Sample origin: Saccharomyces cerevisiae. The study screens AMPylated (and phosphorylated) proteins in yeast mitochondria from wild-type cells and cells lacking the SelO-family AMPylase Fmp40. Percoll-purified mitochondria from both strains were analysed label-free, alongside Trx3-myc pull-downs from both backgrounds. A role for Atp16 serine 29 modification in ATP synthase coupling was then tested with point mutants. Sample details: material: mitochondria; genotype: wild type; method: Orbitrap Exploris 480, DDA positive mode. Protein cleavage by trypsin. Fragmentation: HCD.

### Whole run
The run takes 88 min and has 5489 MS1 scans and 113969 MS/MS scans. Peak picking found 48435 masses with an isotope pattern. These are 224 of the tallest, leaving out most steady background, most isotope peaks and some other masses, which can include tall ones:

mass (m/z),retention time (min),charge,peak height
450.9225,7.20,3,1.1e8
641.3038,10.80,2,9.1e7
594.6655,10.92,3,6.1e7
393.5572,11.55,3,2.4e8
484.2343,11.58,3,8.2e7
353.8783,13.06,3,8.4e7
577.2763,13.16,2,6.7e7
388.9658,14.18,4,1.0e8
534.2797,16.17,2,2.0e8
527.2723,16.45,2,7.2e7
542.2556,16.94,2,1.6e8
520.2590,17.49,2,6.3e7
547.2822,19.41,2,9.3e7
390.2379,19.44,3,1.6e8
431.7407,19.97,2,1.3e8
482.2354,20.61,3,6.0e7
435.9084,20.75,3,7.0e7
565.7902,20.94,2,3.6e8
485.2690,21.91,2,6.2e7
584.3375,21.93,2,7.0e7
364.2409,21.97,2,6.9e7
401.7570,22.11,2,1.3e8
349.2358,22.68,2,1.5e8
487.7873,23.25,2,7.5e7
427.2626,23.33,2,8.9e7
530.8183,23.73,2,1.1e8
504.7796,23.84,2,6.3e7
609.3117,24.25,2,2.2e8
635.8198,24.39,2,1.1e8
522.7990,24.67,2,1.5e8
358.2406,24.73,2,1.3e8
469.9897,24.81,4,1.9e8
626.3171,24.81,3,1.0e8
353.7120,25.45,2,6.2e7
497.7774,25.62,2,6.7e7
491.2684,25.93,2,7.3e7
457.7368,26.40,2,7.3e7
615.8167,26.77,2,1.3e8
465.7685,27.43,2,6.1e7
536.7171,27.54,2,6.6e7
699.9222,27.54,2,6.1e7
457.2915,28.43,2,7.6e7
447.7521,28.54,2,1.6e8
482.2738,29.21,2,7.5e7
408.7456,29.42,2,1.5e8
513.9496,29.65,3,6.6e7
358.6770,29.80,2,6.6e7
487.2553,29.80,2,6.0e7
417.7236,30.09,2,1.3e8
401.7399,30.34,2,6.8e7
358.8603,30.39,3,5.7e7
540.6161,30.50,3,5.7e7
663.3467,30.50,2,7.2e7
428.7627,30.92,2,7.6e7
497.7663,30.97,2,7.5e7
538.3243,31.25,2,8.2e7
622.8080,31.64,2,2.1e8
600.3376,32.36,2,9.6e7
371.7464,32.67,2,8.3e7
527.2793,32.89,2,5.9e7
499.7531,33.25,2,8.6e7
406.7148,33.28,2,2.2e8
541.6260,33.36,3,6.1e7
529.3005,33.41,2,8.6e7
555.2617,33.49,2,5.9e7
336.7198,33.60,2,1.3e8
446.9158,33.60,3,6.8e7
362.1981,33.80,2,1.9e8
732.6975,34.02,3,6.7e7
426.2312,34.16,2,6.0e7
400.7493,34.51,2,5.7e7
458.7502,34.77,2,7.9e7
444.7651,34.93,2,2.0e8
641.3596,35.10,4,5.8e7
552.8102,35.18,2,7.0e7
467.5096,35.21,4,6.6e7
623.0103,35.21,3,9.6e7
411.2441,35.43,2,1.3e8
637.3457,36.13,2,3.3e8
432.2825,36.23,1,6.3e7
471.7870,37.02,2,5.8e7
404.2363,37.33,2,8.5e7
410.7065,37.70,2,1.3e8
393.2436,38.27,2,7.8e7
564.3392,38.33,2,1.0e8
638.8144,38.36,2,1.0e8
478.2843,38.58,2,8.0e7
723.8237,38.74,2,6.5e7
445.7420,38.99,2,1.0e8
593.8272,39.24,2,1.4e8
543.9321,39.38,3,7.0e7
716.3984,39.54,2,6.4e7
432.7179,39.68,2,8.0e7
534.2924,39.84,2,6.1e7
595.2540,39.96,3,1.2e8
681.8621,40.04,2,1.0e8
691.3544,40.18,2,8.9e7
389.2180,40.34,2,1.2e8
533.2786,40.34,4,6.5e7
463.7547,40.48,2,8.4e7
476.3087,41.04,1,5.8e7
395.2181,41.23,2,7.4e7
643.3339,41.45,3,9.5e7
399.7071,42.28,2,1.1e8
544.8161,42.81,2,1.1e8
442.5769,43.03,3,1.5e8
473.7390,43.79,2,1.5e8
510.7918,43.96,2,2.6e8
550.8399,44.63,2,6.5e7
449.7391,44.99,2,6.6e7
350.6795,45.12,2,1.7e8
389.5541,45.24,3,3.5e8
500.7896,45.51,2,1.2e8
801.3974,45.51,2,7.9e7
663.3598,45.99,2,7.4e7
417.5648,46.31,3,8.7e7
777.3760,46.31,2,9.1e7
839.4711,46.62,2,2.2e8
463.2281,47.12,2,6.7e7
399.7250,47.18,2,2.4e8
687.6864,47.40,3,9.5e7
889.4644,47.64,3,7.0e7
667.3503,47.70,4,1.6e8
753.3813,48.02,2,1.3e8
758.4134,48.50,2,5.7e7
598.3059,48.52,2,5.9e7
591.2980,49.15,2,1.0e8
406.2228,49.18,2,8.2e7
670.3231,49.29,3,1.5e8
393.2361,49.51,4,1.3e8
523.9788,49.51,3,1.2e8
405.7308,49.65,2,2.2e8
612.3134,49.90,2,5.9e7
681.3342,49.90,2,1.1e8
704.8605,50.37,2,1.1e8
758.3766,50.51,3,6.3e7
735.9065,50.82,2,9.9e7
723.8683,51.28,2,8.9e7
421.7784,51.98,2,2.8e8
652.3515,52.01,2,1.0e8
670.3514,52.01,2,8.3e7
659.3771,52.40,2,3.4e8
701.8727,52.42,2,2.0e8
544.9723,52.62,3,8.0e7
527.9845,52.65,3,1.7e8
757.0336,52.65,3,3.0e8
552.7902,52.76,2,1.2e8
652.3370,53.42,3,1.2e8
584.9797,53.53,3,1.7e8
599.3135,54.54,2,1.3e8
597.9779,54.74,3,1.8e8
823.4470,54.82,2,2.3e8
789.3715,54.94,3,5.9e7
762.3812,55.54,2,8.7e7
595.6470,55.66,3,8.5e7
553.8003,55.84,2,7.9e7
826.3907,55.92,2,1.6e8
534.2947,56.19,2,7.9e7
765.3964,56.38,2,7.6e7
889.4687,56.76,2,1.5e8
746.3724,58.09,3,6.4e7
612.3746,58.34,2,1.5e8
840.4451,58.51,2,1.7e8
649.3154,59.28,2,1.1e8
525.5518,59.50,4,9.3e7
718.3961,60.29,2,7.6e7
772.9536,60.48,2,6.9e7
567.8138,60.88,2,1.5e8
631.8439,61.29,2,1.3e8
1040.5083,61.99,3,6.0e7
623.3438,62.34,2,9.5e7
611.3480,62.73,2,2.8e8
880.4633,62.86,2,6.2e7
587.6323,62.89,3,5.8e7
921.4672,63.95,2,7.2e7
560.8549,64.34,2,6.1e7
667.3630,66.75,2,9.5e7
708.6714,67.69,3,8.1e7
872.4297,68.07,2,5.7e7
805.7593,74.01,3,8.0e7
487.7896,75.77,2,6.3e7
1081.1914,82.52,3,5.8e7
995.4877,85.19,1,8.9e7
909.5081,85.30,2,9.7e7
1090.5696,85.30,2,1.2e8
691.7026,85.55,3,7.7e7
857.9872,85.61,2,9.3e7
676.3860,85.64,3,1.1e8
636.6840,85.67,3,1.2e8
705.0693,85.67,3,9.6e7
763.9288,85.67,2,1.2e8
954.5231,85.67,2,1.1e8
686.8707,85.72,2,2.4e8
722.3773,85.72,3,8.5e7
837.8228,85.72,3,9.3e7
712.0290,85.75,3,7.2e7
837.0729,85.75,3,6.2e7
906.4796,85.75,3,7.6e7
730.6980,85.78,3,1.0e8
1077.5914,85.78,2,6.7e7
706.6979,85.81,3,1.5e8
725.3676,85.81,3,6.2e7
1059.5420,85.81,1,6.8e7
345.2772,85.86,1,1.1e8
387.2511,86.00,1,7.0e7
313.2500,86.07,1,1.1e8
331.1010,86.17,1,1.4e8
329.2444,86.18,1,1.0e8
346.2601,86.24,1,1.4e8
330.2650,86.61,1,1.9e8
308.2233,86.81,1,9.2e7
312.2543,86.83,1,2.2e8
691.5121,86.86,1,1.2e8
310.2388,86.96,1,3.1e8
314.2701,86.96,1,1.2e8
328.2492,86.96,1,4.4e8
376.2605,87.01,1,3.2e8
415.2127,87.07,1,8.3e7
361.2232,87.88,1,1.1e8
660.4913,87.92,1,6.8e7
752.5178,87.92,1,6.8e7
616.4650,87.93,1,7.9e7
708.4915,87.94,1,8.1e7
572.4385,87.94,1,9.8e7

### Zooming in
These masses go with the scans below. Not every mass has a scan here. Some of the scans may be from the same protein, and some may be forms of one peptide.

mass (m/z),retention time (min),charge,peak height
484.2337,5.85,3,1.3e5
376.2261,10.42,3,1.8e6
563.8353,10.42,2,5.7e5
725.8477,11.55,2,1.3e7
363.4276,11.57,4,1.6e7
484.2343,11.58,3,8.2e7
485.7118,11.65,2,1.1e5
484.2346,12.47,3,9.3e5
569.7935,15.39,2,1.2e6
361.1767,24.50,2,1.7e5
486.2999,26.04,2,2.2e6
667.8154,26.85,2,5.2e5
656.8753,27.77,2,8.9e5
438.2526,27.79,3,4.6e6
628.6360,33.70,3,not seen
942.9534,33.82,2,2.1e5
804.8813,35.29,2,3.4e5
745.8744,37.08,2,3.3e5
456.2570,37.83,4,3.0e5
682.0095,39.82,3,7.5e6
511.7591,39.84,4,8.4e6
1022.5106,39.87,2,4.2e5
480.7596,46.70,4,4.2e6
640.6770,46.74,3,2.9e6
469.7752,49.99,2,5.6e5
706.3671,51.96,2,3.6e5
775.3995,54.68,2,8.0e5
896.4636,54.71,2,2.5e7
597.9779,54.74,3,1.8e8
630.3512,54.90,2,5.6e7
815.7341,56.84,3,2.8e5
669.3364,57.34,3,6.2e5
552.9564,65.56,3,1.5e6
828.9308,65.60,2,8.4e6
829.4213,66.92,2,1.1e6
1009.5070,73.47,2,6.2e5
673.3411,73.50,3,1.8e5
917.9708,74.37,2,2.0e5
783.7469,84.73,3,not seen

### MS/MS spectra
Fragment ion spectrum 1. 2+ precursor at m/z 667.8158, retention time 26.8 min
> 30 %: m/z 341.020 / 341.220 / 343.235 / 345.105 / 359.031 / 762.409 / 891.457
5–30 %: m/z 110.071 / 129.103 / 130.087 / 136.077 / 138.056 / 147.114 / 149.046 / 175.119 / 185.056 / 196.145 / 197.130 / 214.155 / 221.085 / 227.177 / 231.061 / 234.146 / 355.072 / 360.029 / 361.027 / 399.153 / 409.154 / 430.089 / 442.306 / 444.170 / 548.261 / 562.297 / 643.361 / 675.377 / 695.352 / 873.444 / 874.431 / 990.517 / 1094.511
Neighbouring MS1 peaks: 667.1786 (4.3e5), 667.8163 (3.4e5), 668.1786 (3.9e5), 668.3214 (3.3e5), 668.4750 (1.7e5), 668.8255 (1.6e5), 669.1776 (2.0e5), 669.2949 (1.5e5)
Sequences that fit: {"N[+0.9840]DNVESLNSSVR": 0.98}
From: Large ribosomal subunit protein mL43 (MRPL51, Q06090)
Peaks accounted for: 175.12: y1; 231.06: b2; 345.11: b3; 444.17: b4; 562.30: y5; 675.38: y6; 762.41: y7; 873.44: y8-H2O; 874.43: y8-NH3; 891.46: y8; 990.52: y9

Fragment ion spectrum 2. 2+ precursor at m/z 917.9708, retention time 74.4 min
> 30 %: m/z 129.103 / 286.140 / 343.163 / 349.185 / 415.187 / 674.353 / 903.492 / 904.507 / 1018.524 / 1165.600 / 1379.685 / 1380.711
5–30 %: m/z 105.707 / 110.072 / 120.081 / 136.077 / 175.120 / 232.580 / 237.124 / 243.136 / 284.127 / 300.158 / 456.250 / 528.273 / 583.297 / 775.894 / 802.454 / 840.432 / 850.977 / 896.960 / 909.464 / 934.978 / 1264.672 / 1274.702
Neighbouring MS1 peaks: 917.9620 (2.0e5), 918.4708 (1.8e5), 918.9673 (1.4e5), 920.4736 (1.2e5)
Sequences that fit: {"[+43.0058]-LEGIDVFDTKPLDSSR": 0.80}
From: Cytochrome c oxidase subunit 4, mitochondrial (COX4, P04037), if the peptide is right
Peaks accounted for: 120.08: immonium F; 129.10: a1; 175.12: y1; 286.14: b2; 300.16: int. EGI; 343.16: b3; 349.19: y3; 415.19: int. EGID; 456.25: b4; 583.30: y10++; 674.35: y6; 802.45: y7; 903.49: y8; 909.46: prec-NH3++; 1018.52: y9; 1165.60: y10; 1264.67: y11; 1379.69: y12

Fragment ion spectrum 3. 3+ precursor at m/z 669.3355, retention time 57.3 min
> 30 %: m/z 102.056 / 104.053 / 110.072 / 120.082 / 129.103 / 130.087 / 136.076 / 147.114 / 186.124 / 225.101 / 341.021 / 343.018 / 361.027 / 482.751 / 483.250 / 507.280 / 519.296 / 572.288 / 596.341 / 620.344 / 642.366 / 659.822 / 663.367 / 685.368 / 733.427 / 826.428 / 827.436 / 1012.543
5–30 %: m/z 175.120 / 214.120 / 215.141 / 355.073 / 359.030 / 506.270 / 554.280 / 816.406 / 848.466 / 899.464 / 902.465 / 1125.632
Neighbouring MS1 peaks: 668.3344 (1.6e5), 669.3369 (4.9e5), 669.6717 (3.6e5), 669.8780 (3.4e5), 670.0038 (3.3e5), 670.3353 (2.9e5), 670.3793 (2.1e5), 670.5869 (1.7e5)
Sequences that fit: {"SHLSFLMNNNDITPFQK": 0.99}
From: Altered inheritance of mitochondria protein 34, mitochondrial (AIM34, Q03673)
Peaks accounted for: 104.05: immonium M; 110.07: immonium H; 120.08: immonium F; 129.10: y1-H2O; 130.09: y1-NH3; 147.11: y1; 225.10: b2; 519.30: y4; 554.28: b5-H2O; 572.29: b5; 620.34: y5; 685.37: b6; 733.43: y6; 816.41: b7; 848.47: y7

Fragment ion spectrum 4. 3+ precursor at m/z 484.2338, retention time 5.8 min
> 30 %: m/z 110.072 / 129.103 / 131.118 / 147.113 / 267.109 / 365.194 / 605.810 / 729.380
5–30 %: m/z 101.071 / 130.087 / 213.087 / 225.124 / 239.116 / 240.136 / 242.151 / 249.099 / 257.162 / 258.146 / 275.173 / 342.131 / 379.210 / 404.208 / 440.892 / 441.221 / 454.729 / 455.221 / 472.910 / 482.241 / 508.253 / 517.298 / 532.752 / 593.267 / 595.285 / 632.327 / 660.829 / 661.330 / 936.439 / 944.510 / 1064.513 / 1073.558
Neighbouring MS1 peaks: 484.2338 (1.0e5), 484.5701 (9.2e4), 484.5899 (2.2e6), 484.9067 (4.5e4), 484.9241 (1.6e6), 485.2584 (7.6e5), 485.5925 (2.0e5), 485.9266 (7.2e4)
Sequences that fit: {"[-17.0265]-QEHEKSIMYFR": 0.55, "TTQQEEQRSDTK": 0.10}
More than one sequence is compatible with the scan.
From: Anaphase-promoting complex subunit CDC23 (CDC23, P16522), if the peptide is right
Peaks accounted for (top candidate): 101.07: immonium Q; 110.07: immonium H; 213.09: a2; 365.19: y5++; 404.21: y9+++; 482.24: int. HEKS; 605.81: y9++; 661.33: y10-H2O++; 729.38: y5; 944.51: y7; 1073.56: y8

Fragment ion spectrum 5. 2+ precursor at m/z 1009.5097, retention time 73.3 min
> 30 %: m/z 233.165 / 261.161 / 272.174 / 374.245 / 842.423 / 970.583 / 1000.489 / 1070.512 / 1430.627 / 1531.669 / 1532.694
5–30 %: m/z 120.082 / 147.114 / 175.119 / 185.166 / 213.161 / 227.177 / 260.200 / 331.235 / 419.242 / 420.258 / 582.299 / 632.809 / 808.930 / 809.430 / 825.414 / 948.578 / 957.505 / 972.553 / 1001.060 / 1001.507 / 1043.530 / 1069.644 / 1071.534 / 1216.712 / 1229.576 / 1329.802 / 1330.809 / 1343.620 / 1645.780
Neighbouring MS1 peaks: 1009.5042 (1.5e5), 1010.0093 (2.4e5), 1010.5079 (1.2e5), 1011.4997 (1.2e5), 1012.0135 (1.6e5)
Sequences that fit: {"LFILTSNNN[+0.9840]GTPYYFPR": 0.95}
From: Small ribosomal subunit protein mS42 (RSM26, P47141)
Peaks accounted for: 120.08: immonium F; 175.12: y1; 227.18: int. IL; 233.17: a2; 261.16: b2; 272.17: y2; 374.25: b3; 419.24: y3; 582.30: y4; 842.42: y6; 1000.49: y8; 1001.51: b9-NH3; 1229.58: y10; 1343.62: y11; 1430.63: y12; 1531.67: y13

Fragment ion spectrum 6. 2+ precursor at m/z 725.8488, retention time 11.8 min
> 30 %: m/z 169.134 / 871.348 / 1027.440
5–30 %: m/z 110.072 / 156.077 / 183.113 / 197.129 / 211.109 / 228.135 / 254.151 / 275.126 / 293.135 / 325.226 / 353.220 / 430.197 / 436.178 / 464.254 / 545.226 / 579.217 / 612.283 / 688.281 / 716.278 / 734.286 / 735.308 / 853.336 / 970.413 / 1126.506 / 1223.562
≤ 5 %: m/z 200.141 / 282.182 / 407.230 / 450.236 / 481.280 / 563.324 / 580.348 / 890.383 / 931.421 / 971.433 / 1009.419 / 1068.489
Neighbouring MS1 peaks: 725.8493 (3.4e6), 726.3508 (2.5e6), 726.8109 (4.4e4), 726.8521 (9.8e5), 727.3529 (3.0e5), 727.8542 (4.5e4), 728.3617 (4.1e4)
Sequences that fit: {"LNPVGVPNDDHHH": 0.99}
From: Cytochrome c oxidase subunit 4, mitochondrial (COX4, P04037)
Peaks accounted for: 110.07: immonium H; 156.08: y1; 169.13: int. PV-CO; 197.13: int. PV; 200.14: a2; 211.11: b2-NH3; 228.14: b2; 254.15: int. PVG; 275.13: y2-H2O; 293.14: y2; 353.22: int. PVGV; 407.23: b4-NH3; 430.20: y3; 436.18: y7++; 464.25: b5-NH3; 481.28: b5; 545.23: y4; 563.32: b6-NH3; 579.22: int. PNDDH; 580.35: b6; 612.28: y11++; 716.28: int. PNDDHH; 853.34: y7-H2O; 871.35: y7; 970.41: y8; 1027.44: y9; 1126.51: y10; 1223.56: y11

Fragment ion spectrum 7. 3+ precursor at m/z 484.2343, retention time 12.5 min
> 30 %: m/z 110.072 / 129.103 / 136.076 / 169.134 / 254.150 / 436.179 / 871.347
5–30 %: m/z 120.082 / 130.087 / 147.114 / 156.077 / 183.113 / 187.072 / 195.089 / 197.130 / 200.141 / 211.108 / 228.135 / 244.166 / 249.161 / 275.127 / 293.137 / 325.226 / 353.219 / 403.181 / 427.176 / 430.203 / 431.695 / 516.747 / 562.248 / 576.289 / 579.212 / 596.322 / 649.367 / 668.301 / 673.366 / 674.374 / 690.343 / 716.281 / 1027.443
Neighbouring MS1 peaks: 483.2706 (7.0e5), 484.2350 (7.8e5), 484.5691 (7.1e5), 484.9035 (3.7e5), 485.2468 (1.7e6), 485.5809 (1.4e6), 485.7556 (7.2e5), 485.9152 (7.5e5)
Same neutral mass as scan 6, at another charge. Shared peaks include scan 6's b2, y1, y2, y7, y7++ and y9.
Sequences that fit: {"LNPVGVPNDDHHH": 0.99}
From: Cytochrome c oxidase subunit 4, mitochondrial (COX4, P04037)
Peaks accounted for: 110.07: immonium H; 156.08: y1; 200.14: a2; 211.11: b2-NH3; 228.14: b2; 254.15: int. PVG; 275.13: y2-H2O; 293.14: y2; 353.22: int. PVGV; 427.18: y7-H2O++; 436.18: y7++; 716.28: int. PNDDHH; 871.35: y7; 1027.44: y9

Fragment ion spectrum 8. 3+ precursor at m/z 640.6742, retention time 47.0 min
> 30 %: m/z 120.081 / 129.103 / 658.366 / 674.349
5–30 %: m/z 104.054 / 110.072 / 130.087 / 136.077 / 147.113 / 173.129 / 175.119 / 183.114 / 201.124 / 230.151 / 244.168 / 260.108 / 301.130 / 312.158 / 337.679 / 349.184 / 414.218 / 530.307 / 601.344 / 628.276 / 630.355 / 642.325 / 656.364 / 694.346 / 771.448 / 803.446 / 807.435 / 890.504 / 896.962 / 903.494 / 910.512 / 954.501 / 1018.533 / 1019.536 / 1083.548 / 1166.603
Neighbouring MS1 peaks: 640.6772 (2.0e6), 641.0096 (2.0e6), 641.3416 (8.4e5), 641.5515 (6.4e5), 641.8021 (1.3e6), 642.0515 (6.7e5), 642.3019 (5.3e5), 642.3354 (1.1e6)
Sequences that fit: {"KLEGIDVFDTKPLDSSR": 0.90}
From: Cytochrome c oxidase subunit 4, mitochondrial (COX4, P04037)
Peaks accounted for: 120.08: immonium F; 175.12: y1; 337.68: y6++; 349.18: y3; 656.36: b6; 674.35: y6; 903.49: y8; 1018.53: y9; 1019.54: y9 isotope

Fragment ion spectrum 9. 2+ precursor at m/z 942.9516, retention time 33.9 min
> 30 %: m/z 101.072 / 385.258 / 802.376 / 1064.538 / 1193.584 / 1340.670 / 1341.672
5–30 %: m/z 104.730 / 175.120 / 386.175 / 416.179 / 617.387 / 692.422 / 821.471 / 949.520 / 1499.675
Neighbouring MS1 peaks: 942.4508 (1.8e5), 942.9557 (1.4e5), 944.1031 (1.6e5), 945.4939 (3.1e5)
Sequences that fit: {"SAQEQFEDQEGHIPLR selected as M+1": 0.99}
From: Protein SOV1, mitochondrial (SOV1, Q04748)
Peaks accounted for: 101.07: immonium Q; 175.12: y1; 385.26: y3; 416.18: b4; 692.42: y6; 821.47: y7; 949.52: y8; 1064.54: y9; 1193.58: y10; 1340.67: y11; 1341.67: y11 isotope

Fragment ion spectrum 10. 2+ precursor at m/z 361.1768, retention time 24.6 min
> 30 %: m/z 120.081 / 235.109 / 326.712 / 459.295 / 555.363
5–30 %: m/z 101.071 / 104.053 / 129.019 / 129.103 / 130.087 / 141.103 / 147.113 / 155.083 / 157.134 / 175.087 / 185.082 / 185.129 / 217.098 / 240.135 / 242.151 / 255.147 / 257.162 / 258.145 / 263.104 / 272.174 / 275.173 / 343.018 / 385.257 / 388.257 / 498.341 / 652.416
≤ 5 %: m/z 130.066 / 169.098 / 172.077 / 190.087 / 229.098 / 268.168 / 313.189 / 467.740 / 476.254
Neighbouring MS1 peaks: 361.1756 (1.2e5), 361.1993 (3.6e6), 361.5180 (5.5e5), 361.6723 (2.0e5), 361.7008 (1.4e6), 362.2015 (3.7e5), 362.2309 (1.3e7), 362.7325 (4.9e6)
Sequences that fit: unidentified

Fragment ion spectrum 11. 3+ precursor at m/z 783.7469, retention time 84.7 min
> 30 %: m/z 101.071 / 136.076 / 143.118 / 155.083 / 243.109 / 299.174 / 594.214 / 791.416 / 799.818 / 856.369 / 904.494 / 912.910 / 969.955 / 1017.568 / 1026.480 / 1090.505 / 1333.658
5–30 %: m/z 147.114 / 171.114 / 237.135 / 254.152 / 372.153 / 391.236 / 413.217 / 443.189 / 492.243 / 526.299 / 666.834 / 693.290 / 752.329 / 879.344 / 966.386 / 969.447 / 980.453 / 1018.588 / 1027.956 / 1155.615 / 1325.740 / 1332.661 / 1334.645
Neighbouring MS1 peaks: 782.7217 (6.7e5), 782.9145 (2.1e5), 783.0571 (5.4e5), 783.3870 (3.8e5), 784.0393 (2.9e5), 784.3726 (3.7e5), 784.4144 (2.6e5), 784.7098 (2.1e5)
Sequences that fit: {"HVPTVEQLLPGVVEVMEGSNSK": 0.90}
From: ATP synthase subunit delta, mitochondrial (ATP16, Q12165)
Peaks accounted for: 101.07: immonium Q; 147.11: y1; 237.14: b2; 254.15: int. PGV; 492.24: y5; 666.83: y13++; 752.33: y7; 791.42: b7; 904.49: b8; 980.45: y9; 1017.57: b9; 1332.66: y13; 1333.66: y13 isotope

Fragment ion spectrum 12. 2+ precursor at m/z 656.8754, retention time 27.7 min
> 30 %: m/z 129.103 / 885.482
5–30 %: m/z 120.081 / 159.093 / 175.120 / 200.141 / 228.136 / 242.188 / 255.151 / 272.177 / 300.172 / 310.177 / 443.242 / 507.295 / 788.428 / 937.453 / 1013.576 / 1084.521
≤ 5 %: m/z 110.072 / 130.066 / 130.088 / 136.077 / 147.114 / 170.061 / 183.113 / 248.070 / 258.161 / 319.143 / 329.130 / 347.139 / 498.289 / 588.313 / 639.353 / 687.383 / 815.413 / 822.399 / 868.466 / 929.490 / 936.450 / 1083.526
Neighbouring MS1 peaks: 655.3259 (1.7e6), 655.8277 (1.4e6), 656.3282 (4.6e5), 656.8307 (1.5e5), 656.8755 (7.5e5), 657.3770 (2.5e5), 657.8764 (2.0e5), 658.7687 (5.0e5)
Sequences that fit: {"WLKPTVNEVAR": 0.99}
From: Cytochrome c oxidase subunit 4, mitochondrial (COX4, P04037)
Peaks accounted for: 159.09: immonium W; 175.12: y1; 242.19: int. LK; 272.18: a2; 300.17: b2; 443.24: y8++; 498.29: y9-H2O++; 507.30: y9++; 588.31: y5; 687.38: y6; 788.43: y7; 868.47: y8-NH3; 885.48: y8; 1013.58: y9

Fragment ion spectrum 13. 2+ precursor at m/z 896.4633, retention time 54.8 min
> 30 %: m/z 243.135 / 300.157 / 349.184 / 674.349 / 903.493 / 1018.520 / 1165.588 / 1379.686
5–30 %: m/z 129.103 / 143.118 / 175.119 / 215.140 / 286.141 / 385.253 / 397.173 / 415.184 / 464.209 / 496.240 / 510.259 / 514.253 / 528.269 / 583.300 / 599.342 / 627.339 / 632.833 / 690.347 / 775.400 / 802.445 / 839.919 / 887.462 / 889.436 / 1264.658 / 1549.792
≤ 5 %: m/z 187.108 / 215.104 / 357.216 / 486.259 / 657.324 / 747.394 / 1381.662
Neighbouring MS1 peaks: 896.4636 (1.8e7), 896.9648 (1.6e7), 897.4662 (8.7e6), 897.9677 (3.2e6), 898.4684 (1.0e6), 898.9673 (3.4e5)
Against scan 8, the neutral mass is about 128.09 Da lighter. Recurring here: that scan's y1, y3, y6, y8 and y9. Moved by the same mass: scan 8's b6 to 528.27 (b5 here).
Sequences that fit: {"LEGIDVFDTKPLDSSR": 0.99}
From: Cytochrome c oxidase subunit 4, mitochondrial (COX4, P04037)
Peaks accounted for: 175.12: y1; 187.11: int. DV-CO; 215.10: int. DV; 215.14: a2; 243.14: b2; 286.14: int. GID; 300.16: b3; 349.18: y3; 415.18: int. EGID; 464.21: y4; 510.26: b5-H2O; 528.27: b5; 583.30: y10++; 599.34: a6; 627.34: b6; 632.83: y11++; 657.32: y6-NH3; 674.35: y6; 690.35: y12++; 775.40: y14++; 802.45: y7; 839.92: y15++; 887.46: prec-H2O++; 889.44: b8; 903.49: y8; 1018.52: y9; 1165.59: y10; 1264.66: y11; 1379.69: y12; 1549.79: y14

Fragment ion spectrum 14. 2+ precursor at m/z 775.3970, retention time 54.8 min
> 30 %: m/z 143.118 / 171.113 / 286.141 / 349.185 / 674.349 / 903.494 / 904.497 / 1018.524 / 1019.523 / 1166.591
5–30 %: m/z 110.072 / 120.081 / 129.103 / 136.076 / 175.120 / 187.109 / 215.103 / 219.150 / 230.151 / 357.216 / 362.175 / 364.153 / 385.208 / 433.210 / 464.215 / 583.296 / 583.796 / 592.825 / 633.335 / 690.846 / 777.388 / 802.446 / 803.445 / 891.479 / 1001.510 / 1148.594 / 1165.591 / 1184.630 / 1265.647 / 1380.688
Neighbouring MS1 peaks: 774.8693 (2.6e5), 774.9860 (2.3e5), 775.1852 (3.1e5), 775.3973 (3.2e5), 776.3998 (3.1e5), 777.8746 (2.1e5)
Against scan 13, this peptide measures about 242.13 Da lighter. The two peak together, so the shorter may have broken off the longer in the ion source. Recurring here: that scan's y3, y4, y6, y7, y8, y9, y10 and y10++. Shifted by that mass: that scan's b5 to 286.14 (b3 here), b6 to 385.21 (b4 here).
Sequences that fit: {"GIDVFDTKPLDSSR": 0.99}
From: Cytochrome c oxidase subunit 4, mitochondrial (COX4, P04037)
Peaks accounted for: 120.08: immonium F; 143.12: a2; 171.11: b2; 175.12: y1; 187.11: int. DV-CO; 215.10: int. DV; 230.15: int. TK; 286.14: b3; 349.19: y3; 357.22: a4; 362.18: int. DVF; 364.15: int. FDT; 385.21: b4; 464.22: y4; 583.30: y10++; 674.35: y6; 802.45: y7; 903.49: y8; 1018.52: y9; 1165.59: y10

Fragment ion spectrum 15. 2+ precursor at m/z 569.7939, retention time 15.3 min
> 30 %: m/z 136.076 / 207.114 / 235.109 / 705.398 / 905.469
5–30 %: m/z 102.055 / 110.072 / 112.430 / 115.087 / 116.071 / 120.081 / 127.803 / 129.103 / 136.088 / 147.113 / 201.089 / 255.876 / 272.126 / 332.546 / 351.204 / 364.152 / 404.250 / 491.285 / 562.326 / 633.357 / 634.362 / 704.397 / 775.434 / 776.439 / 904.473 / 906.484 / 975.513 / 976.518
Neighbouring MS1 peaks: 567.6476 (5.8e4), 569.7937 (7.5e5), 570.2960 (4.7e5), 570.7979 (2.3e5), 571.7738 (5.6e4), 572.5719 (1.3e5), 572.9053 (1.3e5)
Sequences that fit: {"YAEAAAASSGLK": 0.99}
From: ATP synthase subunit delta, mitochondrial (ATP16, Q12165)
Peaks accounted for: 102.06: immonium E; 129.10: y1-H2O; 136.08: immonium Y; 147.11: y1; 201.09: int. AE; 207.11: a2; 235.11: b2; 272.13: int. AEA; 364.15: b3; 404.25: y4; 491.29: y5; 562.33: y6; 633.36: y7; 704.40: y8; 775.43: y9; 904.47: y10; 975.51: y11

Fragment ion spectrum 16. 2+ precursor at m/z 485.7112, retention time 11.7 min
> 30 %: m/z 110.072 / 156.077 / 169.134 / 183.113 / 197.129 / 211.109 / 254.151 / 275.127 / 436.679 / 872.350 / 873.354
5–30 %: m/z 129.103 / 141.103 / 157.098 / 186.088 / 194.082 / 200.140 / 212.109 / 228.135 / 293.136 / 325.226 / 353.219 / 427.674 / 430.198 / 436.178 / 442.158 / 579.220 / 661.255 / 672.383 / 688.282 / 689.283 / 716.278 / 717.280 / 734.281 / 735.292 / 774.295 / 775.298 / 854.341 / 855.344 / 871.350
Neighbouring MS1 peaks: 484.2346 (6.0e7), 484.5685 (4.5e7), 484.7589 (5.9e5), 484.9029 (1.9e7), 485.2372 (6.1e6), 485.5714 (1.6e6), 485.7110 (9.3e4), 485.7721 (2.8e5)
Against scan 7, the neutral mass is about 480.27 Da lighter. Recurring here: that scan's y1, y2, y7 and y7++.
Sequences that fit: {"VPNDDHHH": 0.99}
From: Cytochrome c oxidase subunit 4, mitochondrial (COX4, P04037)
Peaks accounted for: 110.07: immonium H; 156.08: y1; 169.13: a2; 197.13: b2; 275.13: y2-H2O; 293.14: y2; 430.20: y3; 436.18: y7++; 442.16: int. PNDD; 579.22: int. PNDDH; 661.26: b6-NH3; 716.28: int. PNDDHH; 774.30: y6; 871.35: y7

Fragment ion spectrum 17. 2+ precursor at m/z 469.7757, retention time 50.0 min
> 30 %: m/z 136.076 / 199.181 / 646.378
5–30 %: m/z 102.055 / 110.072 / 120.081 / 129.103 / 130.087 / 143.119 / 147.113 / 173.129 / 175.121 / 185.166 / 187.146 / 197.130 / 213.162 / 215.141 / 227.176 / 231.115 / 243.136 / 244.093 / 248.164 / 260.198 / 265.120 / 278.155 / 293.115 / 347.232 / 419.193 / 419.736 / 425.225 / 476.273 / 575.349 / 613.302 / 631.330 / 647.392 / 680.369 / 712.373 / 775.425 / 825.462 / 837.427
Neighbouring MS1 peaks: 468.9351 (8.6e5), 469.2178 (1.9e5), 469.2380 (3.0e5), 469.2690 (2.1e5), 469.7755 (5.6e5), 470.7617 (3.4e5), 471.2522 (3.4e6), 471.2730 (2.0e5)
Sequences that fit: {"LIVSTFMK": 0.99}
From: Protein SOV1, mitochondrial (SOV1, Q04748)
Peaks accounted for: 120.08: immonium F; 129.10: y1-H2O; 130.09: y1-NH3; 147.11: y1; 199.18: a2; 227.18: b2; 278.16: y2; 425.23: y3; 613.30: y5; 712.37: y6; 825.46: y7

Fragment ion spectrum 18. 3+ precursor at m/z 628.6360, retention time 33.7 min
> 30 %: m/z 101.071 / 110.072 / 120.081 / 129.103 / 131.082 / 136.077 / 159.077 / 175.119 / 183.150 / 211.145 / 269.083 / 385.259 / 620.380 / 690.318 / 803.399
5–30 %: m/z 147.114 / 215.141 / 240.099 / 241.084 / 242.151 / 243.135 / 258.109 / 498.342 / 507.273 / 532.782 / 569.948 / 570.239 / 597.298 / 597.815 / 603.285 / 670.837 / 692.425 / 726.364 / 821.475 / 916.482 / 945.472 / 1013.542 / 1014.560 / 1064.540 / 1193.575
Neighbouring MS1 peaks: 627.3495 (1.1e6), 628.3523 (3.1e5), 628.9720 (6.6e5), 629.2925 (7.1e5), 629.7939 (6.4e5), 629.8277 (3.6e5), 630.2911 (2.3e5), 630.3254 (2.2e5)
Sequences that fit: {"SAQEQFEDQEGHIPLR": 0.99}
From: Protein SOV1, mitochondrial (SOV1, Q04748)
Peaks accounted for: 101.07: immonium Q; 110.07: immonium H; 120.08: immonium F; 131.08: a2; 159.08: b2; 175.12: y1; 183.15: int. IP-CO; 211.15: int. IP; 240.10: int. QE-H2O; 258.11: int. QE; 385.26: y3; 498.34: y4; 532.78: y9++; 597.30: y10++; 670.84: y11++; 692.43: y6; 821.48: y7; 1064.54: y9; 1193.58: y10
Apparently also in the isolation window: LEPLLSGGGQER (2+, m/z 628.34): 243.14: b2; 603.29: y6; 690.32: y7; 803.40: y8; 916.48: y9; 1013.54: y10

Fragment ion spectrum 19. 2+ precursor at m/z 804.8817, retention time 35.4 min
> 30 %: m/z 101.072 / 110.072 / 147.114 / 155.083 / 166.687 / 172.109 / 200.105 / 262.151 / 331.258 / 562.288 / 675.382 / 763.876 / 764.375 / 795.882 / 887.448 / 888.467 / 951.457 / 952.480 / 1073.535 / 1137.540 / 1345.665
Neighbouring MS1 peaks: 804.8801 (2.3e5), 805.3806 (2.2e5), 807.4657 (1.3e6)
Sequences that fit: {"QASGQWM[+15.9949]ELNSVSR": 0.90}
From: Protein SOV1, mitochondrial (SOV1, Q04748)
Peaks accounted for: 101.07: a1; 172.11: a2; 200.11: b2; 262.15: y2; 562.29: y5; 675.38: y6; 795.88: prec-H2O++; 951.46: y8; 1073.54: y9-CH4SO; 1137.54: y9

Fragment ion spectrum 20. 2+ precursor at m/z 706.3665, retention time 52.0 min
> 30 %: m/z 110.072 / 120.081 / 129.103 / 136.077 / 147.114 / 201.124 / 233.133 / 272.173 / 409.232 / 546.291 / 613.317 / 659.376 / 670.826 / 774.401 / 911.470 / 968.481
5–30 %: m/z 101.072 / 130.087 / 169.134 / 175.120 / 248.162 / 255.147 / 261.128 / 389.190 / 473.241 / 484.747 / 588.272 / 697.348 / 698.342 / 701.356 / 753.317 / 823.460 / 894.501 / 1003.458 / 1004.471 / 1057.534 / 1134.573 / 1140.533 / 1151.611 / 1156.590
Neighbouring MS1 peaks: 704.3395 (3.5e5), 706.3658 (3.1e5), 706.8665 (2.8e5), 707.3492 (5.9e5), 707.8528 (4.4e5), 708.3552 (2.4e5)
Sequences that fit: {"M[+15.9949]LQEAFESVITK": 0.99}
From: Protein SOV1, mitochondrial (SOV1, Q04748)
Peaks accounted for: 101.07: immonium Q; 120.08: immonium F; 129.10: y1-H2O; 130.09: y1-NH3; 147.11: y1; 233.13: a2; 248.16: y2; 261.13: b2; 389.19: b3; 659.38: y6-NH3; 697.35: prec-H2O++; 823.46: y7; 894.50: y8; 1134.57: y10-NH3; 1151.61: y10
Apparently also in the isolation window: QEVNELIDYYK (2+, m/z 707.35): 473.24: y3; 588.27: y4; 701.36: y5; 1057.53: y8; 1156.59: y9

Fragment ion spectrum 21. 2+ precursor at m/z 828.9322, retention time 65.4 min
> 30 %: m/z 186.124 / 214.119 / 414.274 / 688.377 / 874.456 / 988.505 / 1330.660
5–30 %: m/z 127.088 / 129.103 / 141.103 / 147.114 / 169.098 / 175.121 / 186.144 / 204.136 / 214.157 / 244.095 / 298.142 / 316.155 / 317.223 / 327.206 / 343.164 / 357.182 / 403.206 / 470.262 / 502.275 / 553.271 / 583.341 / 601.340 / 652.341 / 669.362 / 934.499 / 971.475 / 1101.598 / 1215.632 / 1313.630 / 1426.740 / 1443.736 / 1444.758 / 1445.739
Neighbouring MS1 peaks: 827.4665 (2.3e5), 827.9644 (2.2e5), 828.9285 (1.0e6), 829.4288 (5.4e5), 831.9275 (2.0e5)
Sequences that fit: {"NVLDNLNWSVVNNR": 0.99}
From: Small ribosomal subunit protein mS42 (RSM26, P47141)
Peaks accounted for: 175.12: y1; 186.12: a2; 214.12: b2; 327.21: b3; 343.16: int. LDN; 403.21: y3; 502.28: y4; 601.34: y5; 652.34: b6-NH3; 669.36: b6; 688.38: y6; 874.46: y7; 971.48: y8-NH3; 988.51: y8; 1101.60: y9; 1215.63: y10; 1313.63: y11-NH3; 1330.66: y11; 1426.74: y12-NH3; 1443.74: y12

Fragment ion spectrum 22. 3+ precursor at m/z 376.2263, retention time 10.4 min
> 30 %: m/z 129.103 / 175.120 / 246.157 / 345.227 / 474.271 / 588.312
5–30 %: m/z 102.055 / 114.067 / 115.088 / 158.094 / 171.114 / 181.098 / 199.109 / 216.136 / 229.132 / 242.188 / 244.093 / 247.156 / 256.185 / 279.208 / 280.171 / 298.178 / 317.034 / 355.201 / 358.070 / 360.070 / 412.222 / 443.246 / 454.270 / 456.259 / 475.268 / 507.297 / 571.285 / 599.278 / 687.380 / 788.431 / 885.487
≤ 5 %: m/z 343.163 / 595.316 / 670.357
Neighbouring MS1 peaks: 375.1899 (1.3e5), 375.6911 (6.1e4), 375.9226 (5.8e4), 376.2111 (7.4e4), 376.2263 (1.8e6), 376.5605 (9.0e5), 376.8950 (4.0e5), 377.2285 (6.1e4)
Compared with scan 12, this peptide measures about 186.08 Da lighter. Recurring here: scan 12's y1, y5, y6, y7, y8, y8++ and y9++.
Sequences that fit: {"LKPTVNEVAR": 0.99}
From: Cytochrome c oxidase subunit 4, mitochondrial (COX4, P04037)
Peaks accounted for: 102.06: immonium E; 158.09: y1-NH3; 171.11: int. VA; 175.12: y1; 181.10: int. PT-H2O; 199.11: int. PT; 229.13: y2-NH3; 242.19: b2; 244.09: int. NE; 246.16: y2; 298.18: int. PTV; 343.16: int. VNE; 345.23: y3; 412.22: int. PTVN; 443.25: y8++; 456.26: y4-H2O; 474.27: y4; 507.30: y9++; 571.29: y5-NH3; 588.31: y5; 670.36: y6-NH3; 687.38: y6; 788.43: y7; 885.49: y8

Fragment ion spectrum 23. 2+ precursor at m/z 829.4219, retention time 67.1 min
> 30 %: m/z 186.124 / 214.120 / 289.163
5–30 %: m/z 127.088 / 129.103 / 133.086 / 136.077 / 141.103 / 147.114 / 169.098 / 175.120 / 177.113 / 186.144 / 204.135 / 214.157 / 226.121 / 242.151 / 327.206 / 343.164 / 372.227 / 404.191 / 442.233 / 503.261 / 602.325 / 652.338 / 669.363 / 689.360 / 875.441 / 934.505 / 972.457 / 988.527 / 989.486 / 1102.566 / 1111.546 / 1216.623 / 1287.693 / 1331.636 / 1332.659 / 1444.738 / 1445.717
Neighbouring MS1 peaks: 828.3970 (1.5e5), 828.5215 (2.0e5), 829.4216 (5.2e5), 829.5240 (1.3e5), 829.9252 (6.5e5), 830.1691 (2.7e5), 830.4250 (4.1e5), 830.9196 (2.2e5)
Relative to scan 21, this peptide measures about 0.98 Da heavier. Shared peaks include scan 21's b2, b3, b6 and y1. Shifted by that mass: scan 21's y3 to 404.19, y4 to 503.26, y5 to 602.33, y6 to 689.36, y7 to 875.44.
Sequences that fit: {"NVLDNLNWSVVN[+0.9840]NR": 0.95}
From: Small ribosomal subunit protein mS42 (RSM26, P47141)
Peaks accounted for: 175.12: y1; 186.12: a2; 214.12: b2; 289.16: y2; 327.21: b3; 343.16: int. LDN; 404.19: y3; 442.23: b4; 503.26: y4; 602.33: y5; 652.34: b6-NH3; 669.36: b6; 689.36: y6; 875.44: y7; 972.46: y8-NH3; 989.49: y8; 1102.57: y9; 1216.62: y10; 1331.64: y11; 1444.74: y12

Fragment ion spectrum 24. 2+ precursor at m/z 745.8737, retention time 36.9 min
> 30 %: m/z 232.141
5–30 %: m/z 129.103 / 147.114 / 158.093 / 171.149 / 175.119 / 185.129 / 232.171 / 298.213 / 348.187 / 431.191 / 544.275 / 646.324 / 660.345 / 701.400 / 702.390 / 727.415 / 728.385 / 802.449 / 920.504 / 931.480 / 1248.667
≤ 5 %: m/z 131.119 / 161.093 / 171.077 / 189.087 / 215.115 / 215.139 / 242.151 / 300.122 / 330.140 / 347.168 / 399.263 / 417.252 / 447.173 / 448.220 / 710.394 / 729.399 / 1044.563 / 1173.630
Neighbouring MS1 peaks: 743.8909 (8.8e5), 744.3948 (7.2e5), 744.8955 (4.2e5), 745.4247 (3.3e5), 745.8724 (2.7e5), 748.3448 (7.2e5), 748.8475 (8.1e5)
Sequences that fit: {"TSEEIENNLLSNK": 0.99}
From: Protein SOV1, mitochondrial (SOV1, Q04748)
Peaks accounted for: 129.10: y1-H2O; 147.11: y1; 161.09: a2; 171.08: b2-H2O; 189.09: b2; 300.12: b3-H2O; 348.19: y3; 447.17: b4; 802.45: y7; 931.48: y8; 1044.56: y9; 1173.63: y10

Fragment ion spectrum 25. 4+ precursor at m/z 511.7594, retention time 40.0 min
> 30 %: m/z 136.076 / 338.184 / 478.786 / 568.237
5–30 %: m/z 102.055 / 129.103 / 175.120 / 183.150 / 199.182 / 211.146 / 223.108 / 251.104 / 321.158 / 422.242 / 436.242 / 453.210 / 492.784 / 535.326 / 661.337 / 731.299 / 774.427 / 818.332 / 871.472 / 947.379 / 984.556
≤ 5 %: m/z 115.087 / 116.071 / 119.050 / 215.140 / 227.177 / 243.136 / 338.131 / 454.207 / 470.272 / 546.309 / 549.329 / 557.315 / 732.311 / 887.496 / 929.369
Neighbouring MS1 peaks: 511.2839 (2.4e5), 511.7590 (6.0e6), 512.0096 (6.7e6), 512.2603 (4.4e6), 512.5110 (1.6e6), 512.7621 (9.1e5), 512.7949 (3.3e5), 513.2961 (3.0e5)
Sequences that fit: {"KGTMKDPIIIESYDDYR": 0.99}
From: Cytochrome c oxidase subunit 4, mitochondrial (COX4, P04037)
Peaks accounted for: 102.06: immonium E; 136.08: immonium Y; 175.12: y1; 183.15: int. PI-CO; 199.18: int. II-CO; 211.15: int. PI; 215.14: int. IE-CO; 223.11: int. SY-CO; 227.18: int. II; 243.14: int. IE; 251.10: int. SY; 321.16: y2-NH3; 338.18: y2; 436.24: b8++; 453.21: y3; 492.78: b9++; 546.31: b5; 549.33: b10++; 568.24: y4; 661.34: b6; 731.30: y5; 818.33: y6; 871.47: b8; 929.37: y7-H2O; 947.38: y7; 984.56: b9

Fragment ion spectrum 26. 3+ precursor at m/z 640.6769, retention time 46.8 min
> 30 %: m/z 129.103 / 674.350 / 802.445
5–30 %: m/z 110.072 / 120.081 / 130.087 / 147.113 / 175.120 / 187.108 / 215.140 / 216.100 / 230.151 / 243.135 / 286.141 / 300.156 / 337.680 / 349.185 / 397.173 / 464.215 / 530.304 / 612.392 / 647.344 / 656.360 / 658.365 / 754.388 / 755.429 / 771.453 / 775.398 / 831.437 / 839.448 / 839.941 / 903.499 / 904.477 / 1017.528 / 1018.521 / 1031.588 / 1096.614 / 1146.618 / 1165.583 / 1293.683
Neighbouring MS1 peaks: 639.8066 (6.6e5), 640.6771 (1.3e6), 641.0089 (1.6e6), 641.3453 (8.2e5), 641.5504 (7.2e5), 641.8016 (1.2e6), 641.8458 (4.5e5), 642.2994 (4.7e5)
Compared with scan 13, this peptide measures about 128.10 Da heavier. Shared peaks include scan 13's b2 and b3. Shifted by that mass, divided by the ion's charge: that scan's y6 to 802.45 (y7 here), y8 to 1031.59 (y9 here), y9 to 1146.62 (y10 here), y10 to 1293.68 (y11 here), y10++ to 647.34 (y11++ here).
Sequences that fit: {"LEGIDVFDTKPLDSSRK": 0.99}
From: Cytochrome c oxidase subunit 4, mitochondrial (COX4, P04037)
Peaks accounted for: 120.08: immonium F; 129.10: y1-H2O; 130.09: y1-NH3; 147.11: y1; 215.14: a2; 243.14: b2; 286.14: int. GID; 300.16: b3; 647.34: y11++; 754.39: y13++; 802.45: y7; 839.45: y15++; 1031.59: y9; 1146.62: y10; 1293.68: y11

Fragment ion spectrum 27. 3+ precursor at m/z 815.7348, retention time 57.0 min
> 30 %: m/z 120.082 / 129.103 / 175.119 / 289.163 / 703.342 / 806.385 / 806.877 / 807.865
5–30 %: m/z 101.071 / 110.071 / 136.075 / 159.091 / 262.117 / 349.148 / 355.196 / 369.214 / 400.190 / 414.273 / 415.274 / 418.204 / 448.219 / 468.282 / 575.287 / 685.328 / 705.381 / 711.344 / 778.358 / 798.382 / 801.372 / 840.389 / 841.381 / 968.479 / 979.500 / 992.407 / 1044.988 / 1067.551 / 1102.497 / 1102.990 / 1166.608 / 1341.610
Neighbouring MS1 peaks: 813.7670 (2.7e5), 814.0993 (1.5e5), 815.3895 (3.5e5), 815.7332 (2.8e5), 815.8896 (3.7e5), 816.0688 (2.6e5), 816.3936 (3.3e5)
Sequences that fit: {"IKDSFNGSDWEVVKEEMIYR": 0.90}
From: Small ribosomal subunit protein mS42 (RSM26, P47141)
Peaks accounted for: 120.08: immonium F; 136.08: immonium Y; 159.09: immonium W; 175.12: y1; 349.15: int. SFN; 711.34: y5; 840.39: y6; 968.48: y7; 1044.99: y17++; 1067.55: y8; 1102.50: y18++; 1102.99: y18++ isotope; 1166.61: y9

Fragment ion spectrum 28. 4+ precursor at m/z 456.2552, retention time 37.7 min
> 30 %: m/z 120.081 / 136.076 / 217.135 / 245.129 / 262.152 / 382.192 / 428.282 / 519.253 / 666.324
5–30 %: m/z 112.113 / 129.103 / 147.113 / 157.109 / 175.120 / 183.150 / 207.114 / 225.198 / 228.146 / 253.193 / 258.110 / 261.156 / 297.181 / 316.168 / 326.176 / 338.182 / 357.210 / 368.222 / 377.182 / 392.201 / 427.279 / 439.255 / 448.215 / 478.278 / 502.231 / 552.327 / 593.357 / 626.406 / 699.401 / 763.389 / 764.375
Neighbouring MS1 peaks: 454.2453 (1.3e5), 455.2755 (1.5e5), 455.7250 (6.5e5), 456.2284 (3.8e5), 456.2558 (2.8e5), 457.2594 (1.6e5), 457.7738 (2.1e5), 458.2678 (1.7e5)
Sequences that fit: {"RAPLNYASHIPEVLNK": 0.90}
From: Protein SOV1, mitochondrial (SOV1, Q04748)
Peaks accounted for: 129.10: y1-H2O; 136.08: immonium Y; 147.11: y1; 228.15: b2; 261.16: y2; 357.21: y3-NH3; 552.33: b5; 699.40: y6

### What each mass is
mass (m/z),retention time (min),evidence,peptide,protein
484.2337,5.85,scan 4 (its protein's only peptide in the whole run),[-17.0265]-QEHEKSIMYFR (uncertain),"CDC23, if the peptide is right (rests on one peptide)"
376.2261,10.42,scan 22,LKPTVNEVAR,COX4
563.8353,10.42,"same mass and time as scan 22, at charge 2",LKPTVNEVAR,COX4
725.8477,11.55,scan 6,LNPVGVPNDDHHH,COX4
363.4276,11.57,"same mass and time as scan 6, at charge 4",LNPVGVPNDDHHH,COX4
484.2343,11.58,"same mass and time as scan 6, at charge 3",LNPVGVPNDDHHH,COX4
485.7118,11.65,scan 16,VPNDDHHH,COX4
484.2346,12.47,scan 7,LNPVGVPNDDHHH,COX4
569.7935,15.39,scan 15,YAEAAAASSGLK,ATP16
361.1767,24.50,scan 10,unknown,-
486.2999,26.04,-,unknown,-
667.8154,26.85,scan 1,N[+0.9840]DNVESLNSSVR,MRPL51
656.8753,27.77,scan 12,WLKPTVNEVAR,COX4
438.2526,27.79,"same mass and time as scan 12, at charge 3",WLKPTVNEVAR,COX4
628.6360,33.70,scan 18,SAQEQFEDQEGHIPLR,SOV1
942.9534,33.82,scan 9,SAQEQFEDQEGHIPLR selected as M+1,SOV1
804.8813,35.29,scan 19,QASGQWM[+15.9949]ELNSVSR,SOV1
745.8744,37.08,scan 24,TSEEIENNLLSNK,SOV1
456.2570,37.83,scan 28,RAPLNYASHIPEVLNK,SOV1
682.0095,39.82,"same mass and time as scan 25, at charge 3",KGTMKDPIIIESYDDYR,COX4
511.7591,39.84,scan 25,KGTMKDPIIIESYDDYR,COX4
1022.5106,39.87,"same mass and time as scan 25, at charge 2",KGTMKDPIIIESYDDYR,COX4
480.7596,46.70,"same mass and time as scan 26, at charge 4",LEGIDVFDTKPLDSSRK,COX4
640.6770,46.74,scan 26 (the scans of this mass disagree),LEGIDVFDTKPLDSSRK,COX4
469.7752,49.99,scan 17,LIVSTFMK,SOV1
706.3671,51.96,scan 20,M[+15.9949]LQEAFESVITK,SOV1
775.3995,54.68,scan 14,GIDVFDTKPLDSSR,COX4
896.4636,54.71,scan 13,LEGIDVFDTKPLDSSR,COX4
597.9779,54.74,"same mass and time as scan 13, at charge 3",LEGIDVFDTKPLDSSR,COX4
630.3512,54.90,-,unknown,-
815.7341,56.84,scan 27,IKDSFNGSDWEVVKEEMIYR,RSM26
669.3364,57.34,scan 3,SHLSFLMNNNDITPFQK,AIM34
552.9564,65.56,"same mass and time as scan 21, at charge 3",NVLDNLNWSVVNNR,RSM26
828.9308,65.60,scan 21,NVLDNLNWSVVNNR,RSM26
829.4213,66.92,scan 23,NVLDNLNWSVVN[+0.9840]NR,RSM26
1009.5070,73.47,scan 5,LFILTSNNN[+0.9840]GTPYYFPR,RSM26
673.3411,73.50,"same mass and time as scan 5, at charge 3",LFILTSNNN[+0.9840]GTPYYFPR,RSM26
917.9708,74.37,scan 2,[+43.0058]-LEGIDVFDTKPLDSSR (uncertain),"COX4, if the peptide is right"
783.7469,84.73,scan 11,HVPTVEQLLPGVVEVMEGSNSK,ATP16

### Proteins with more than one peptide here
- Scans 5, 21, 23 and 27: 3 peptides of Small ribosomal subunit protein mS42 (RSM26, P47141). These scans cover residues 123-142, 163-179 and 246-259 of its 266 residues.
- Scans 6, 7, 8, 12, 13, 14, 16, 22, 25 and 26: 9 peptides of Cytochrome c oxidase subunit 4, mitochondrial (COX4, P04037). These scans cover residues 74-107, 123-133 and 143-155 of its 155 residues. Scan 2 may belong here too.
- Scans 9, 17, 18, 19, 20, 24 and 28: 6 peptides of Protein SOV1, mitochondrial (SOV1, Q04748). These scans cover residues 26-41, 59-71, 171-186, 474-485, 521-534 and 759-766 of its 898 residues.
- Scans 11 and 15: 2 peptides of ATP synthase subunit delta, mitochondrial (ATP16, Q12165). These scans cover residues 22-33 and 67-88 of its 160 residues.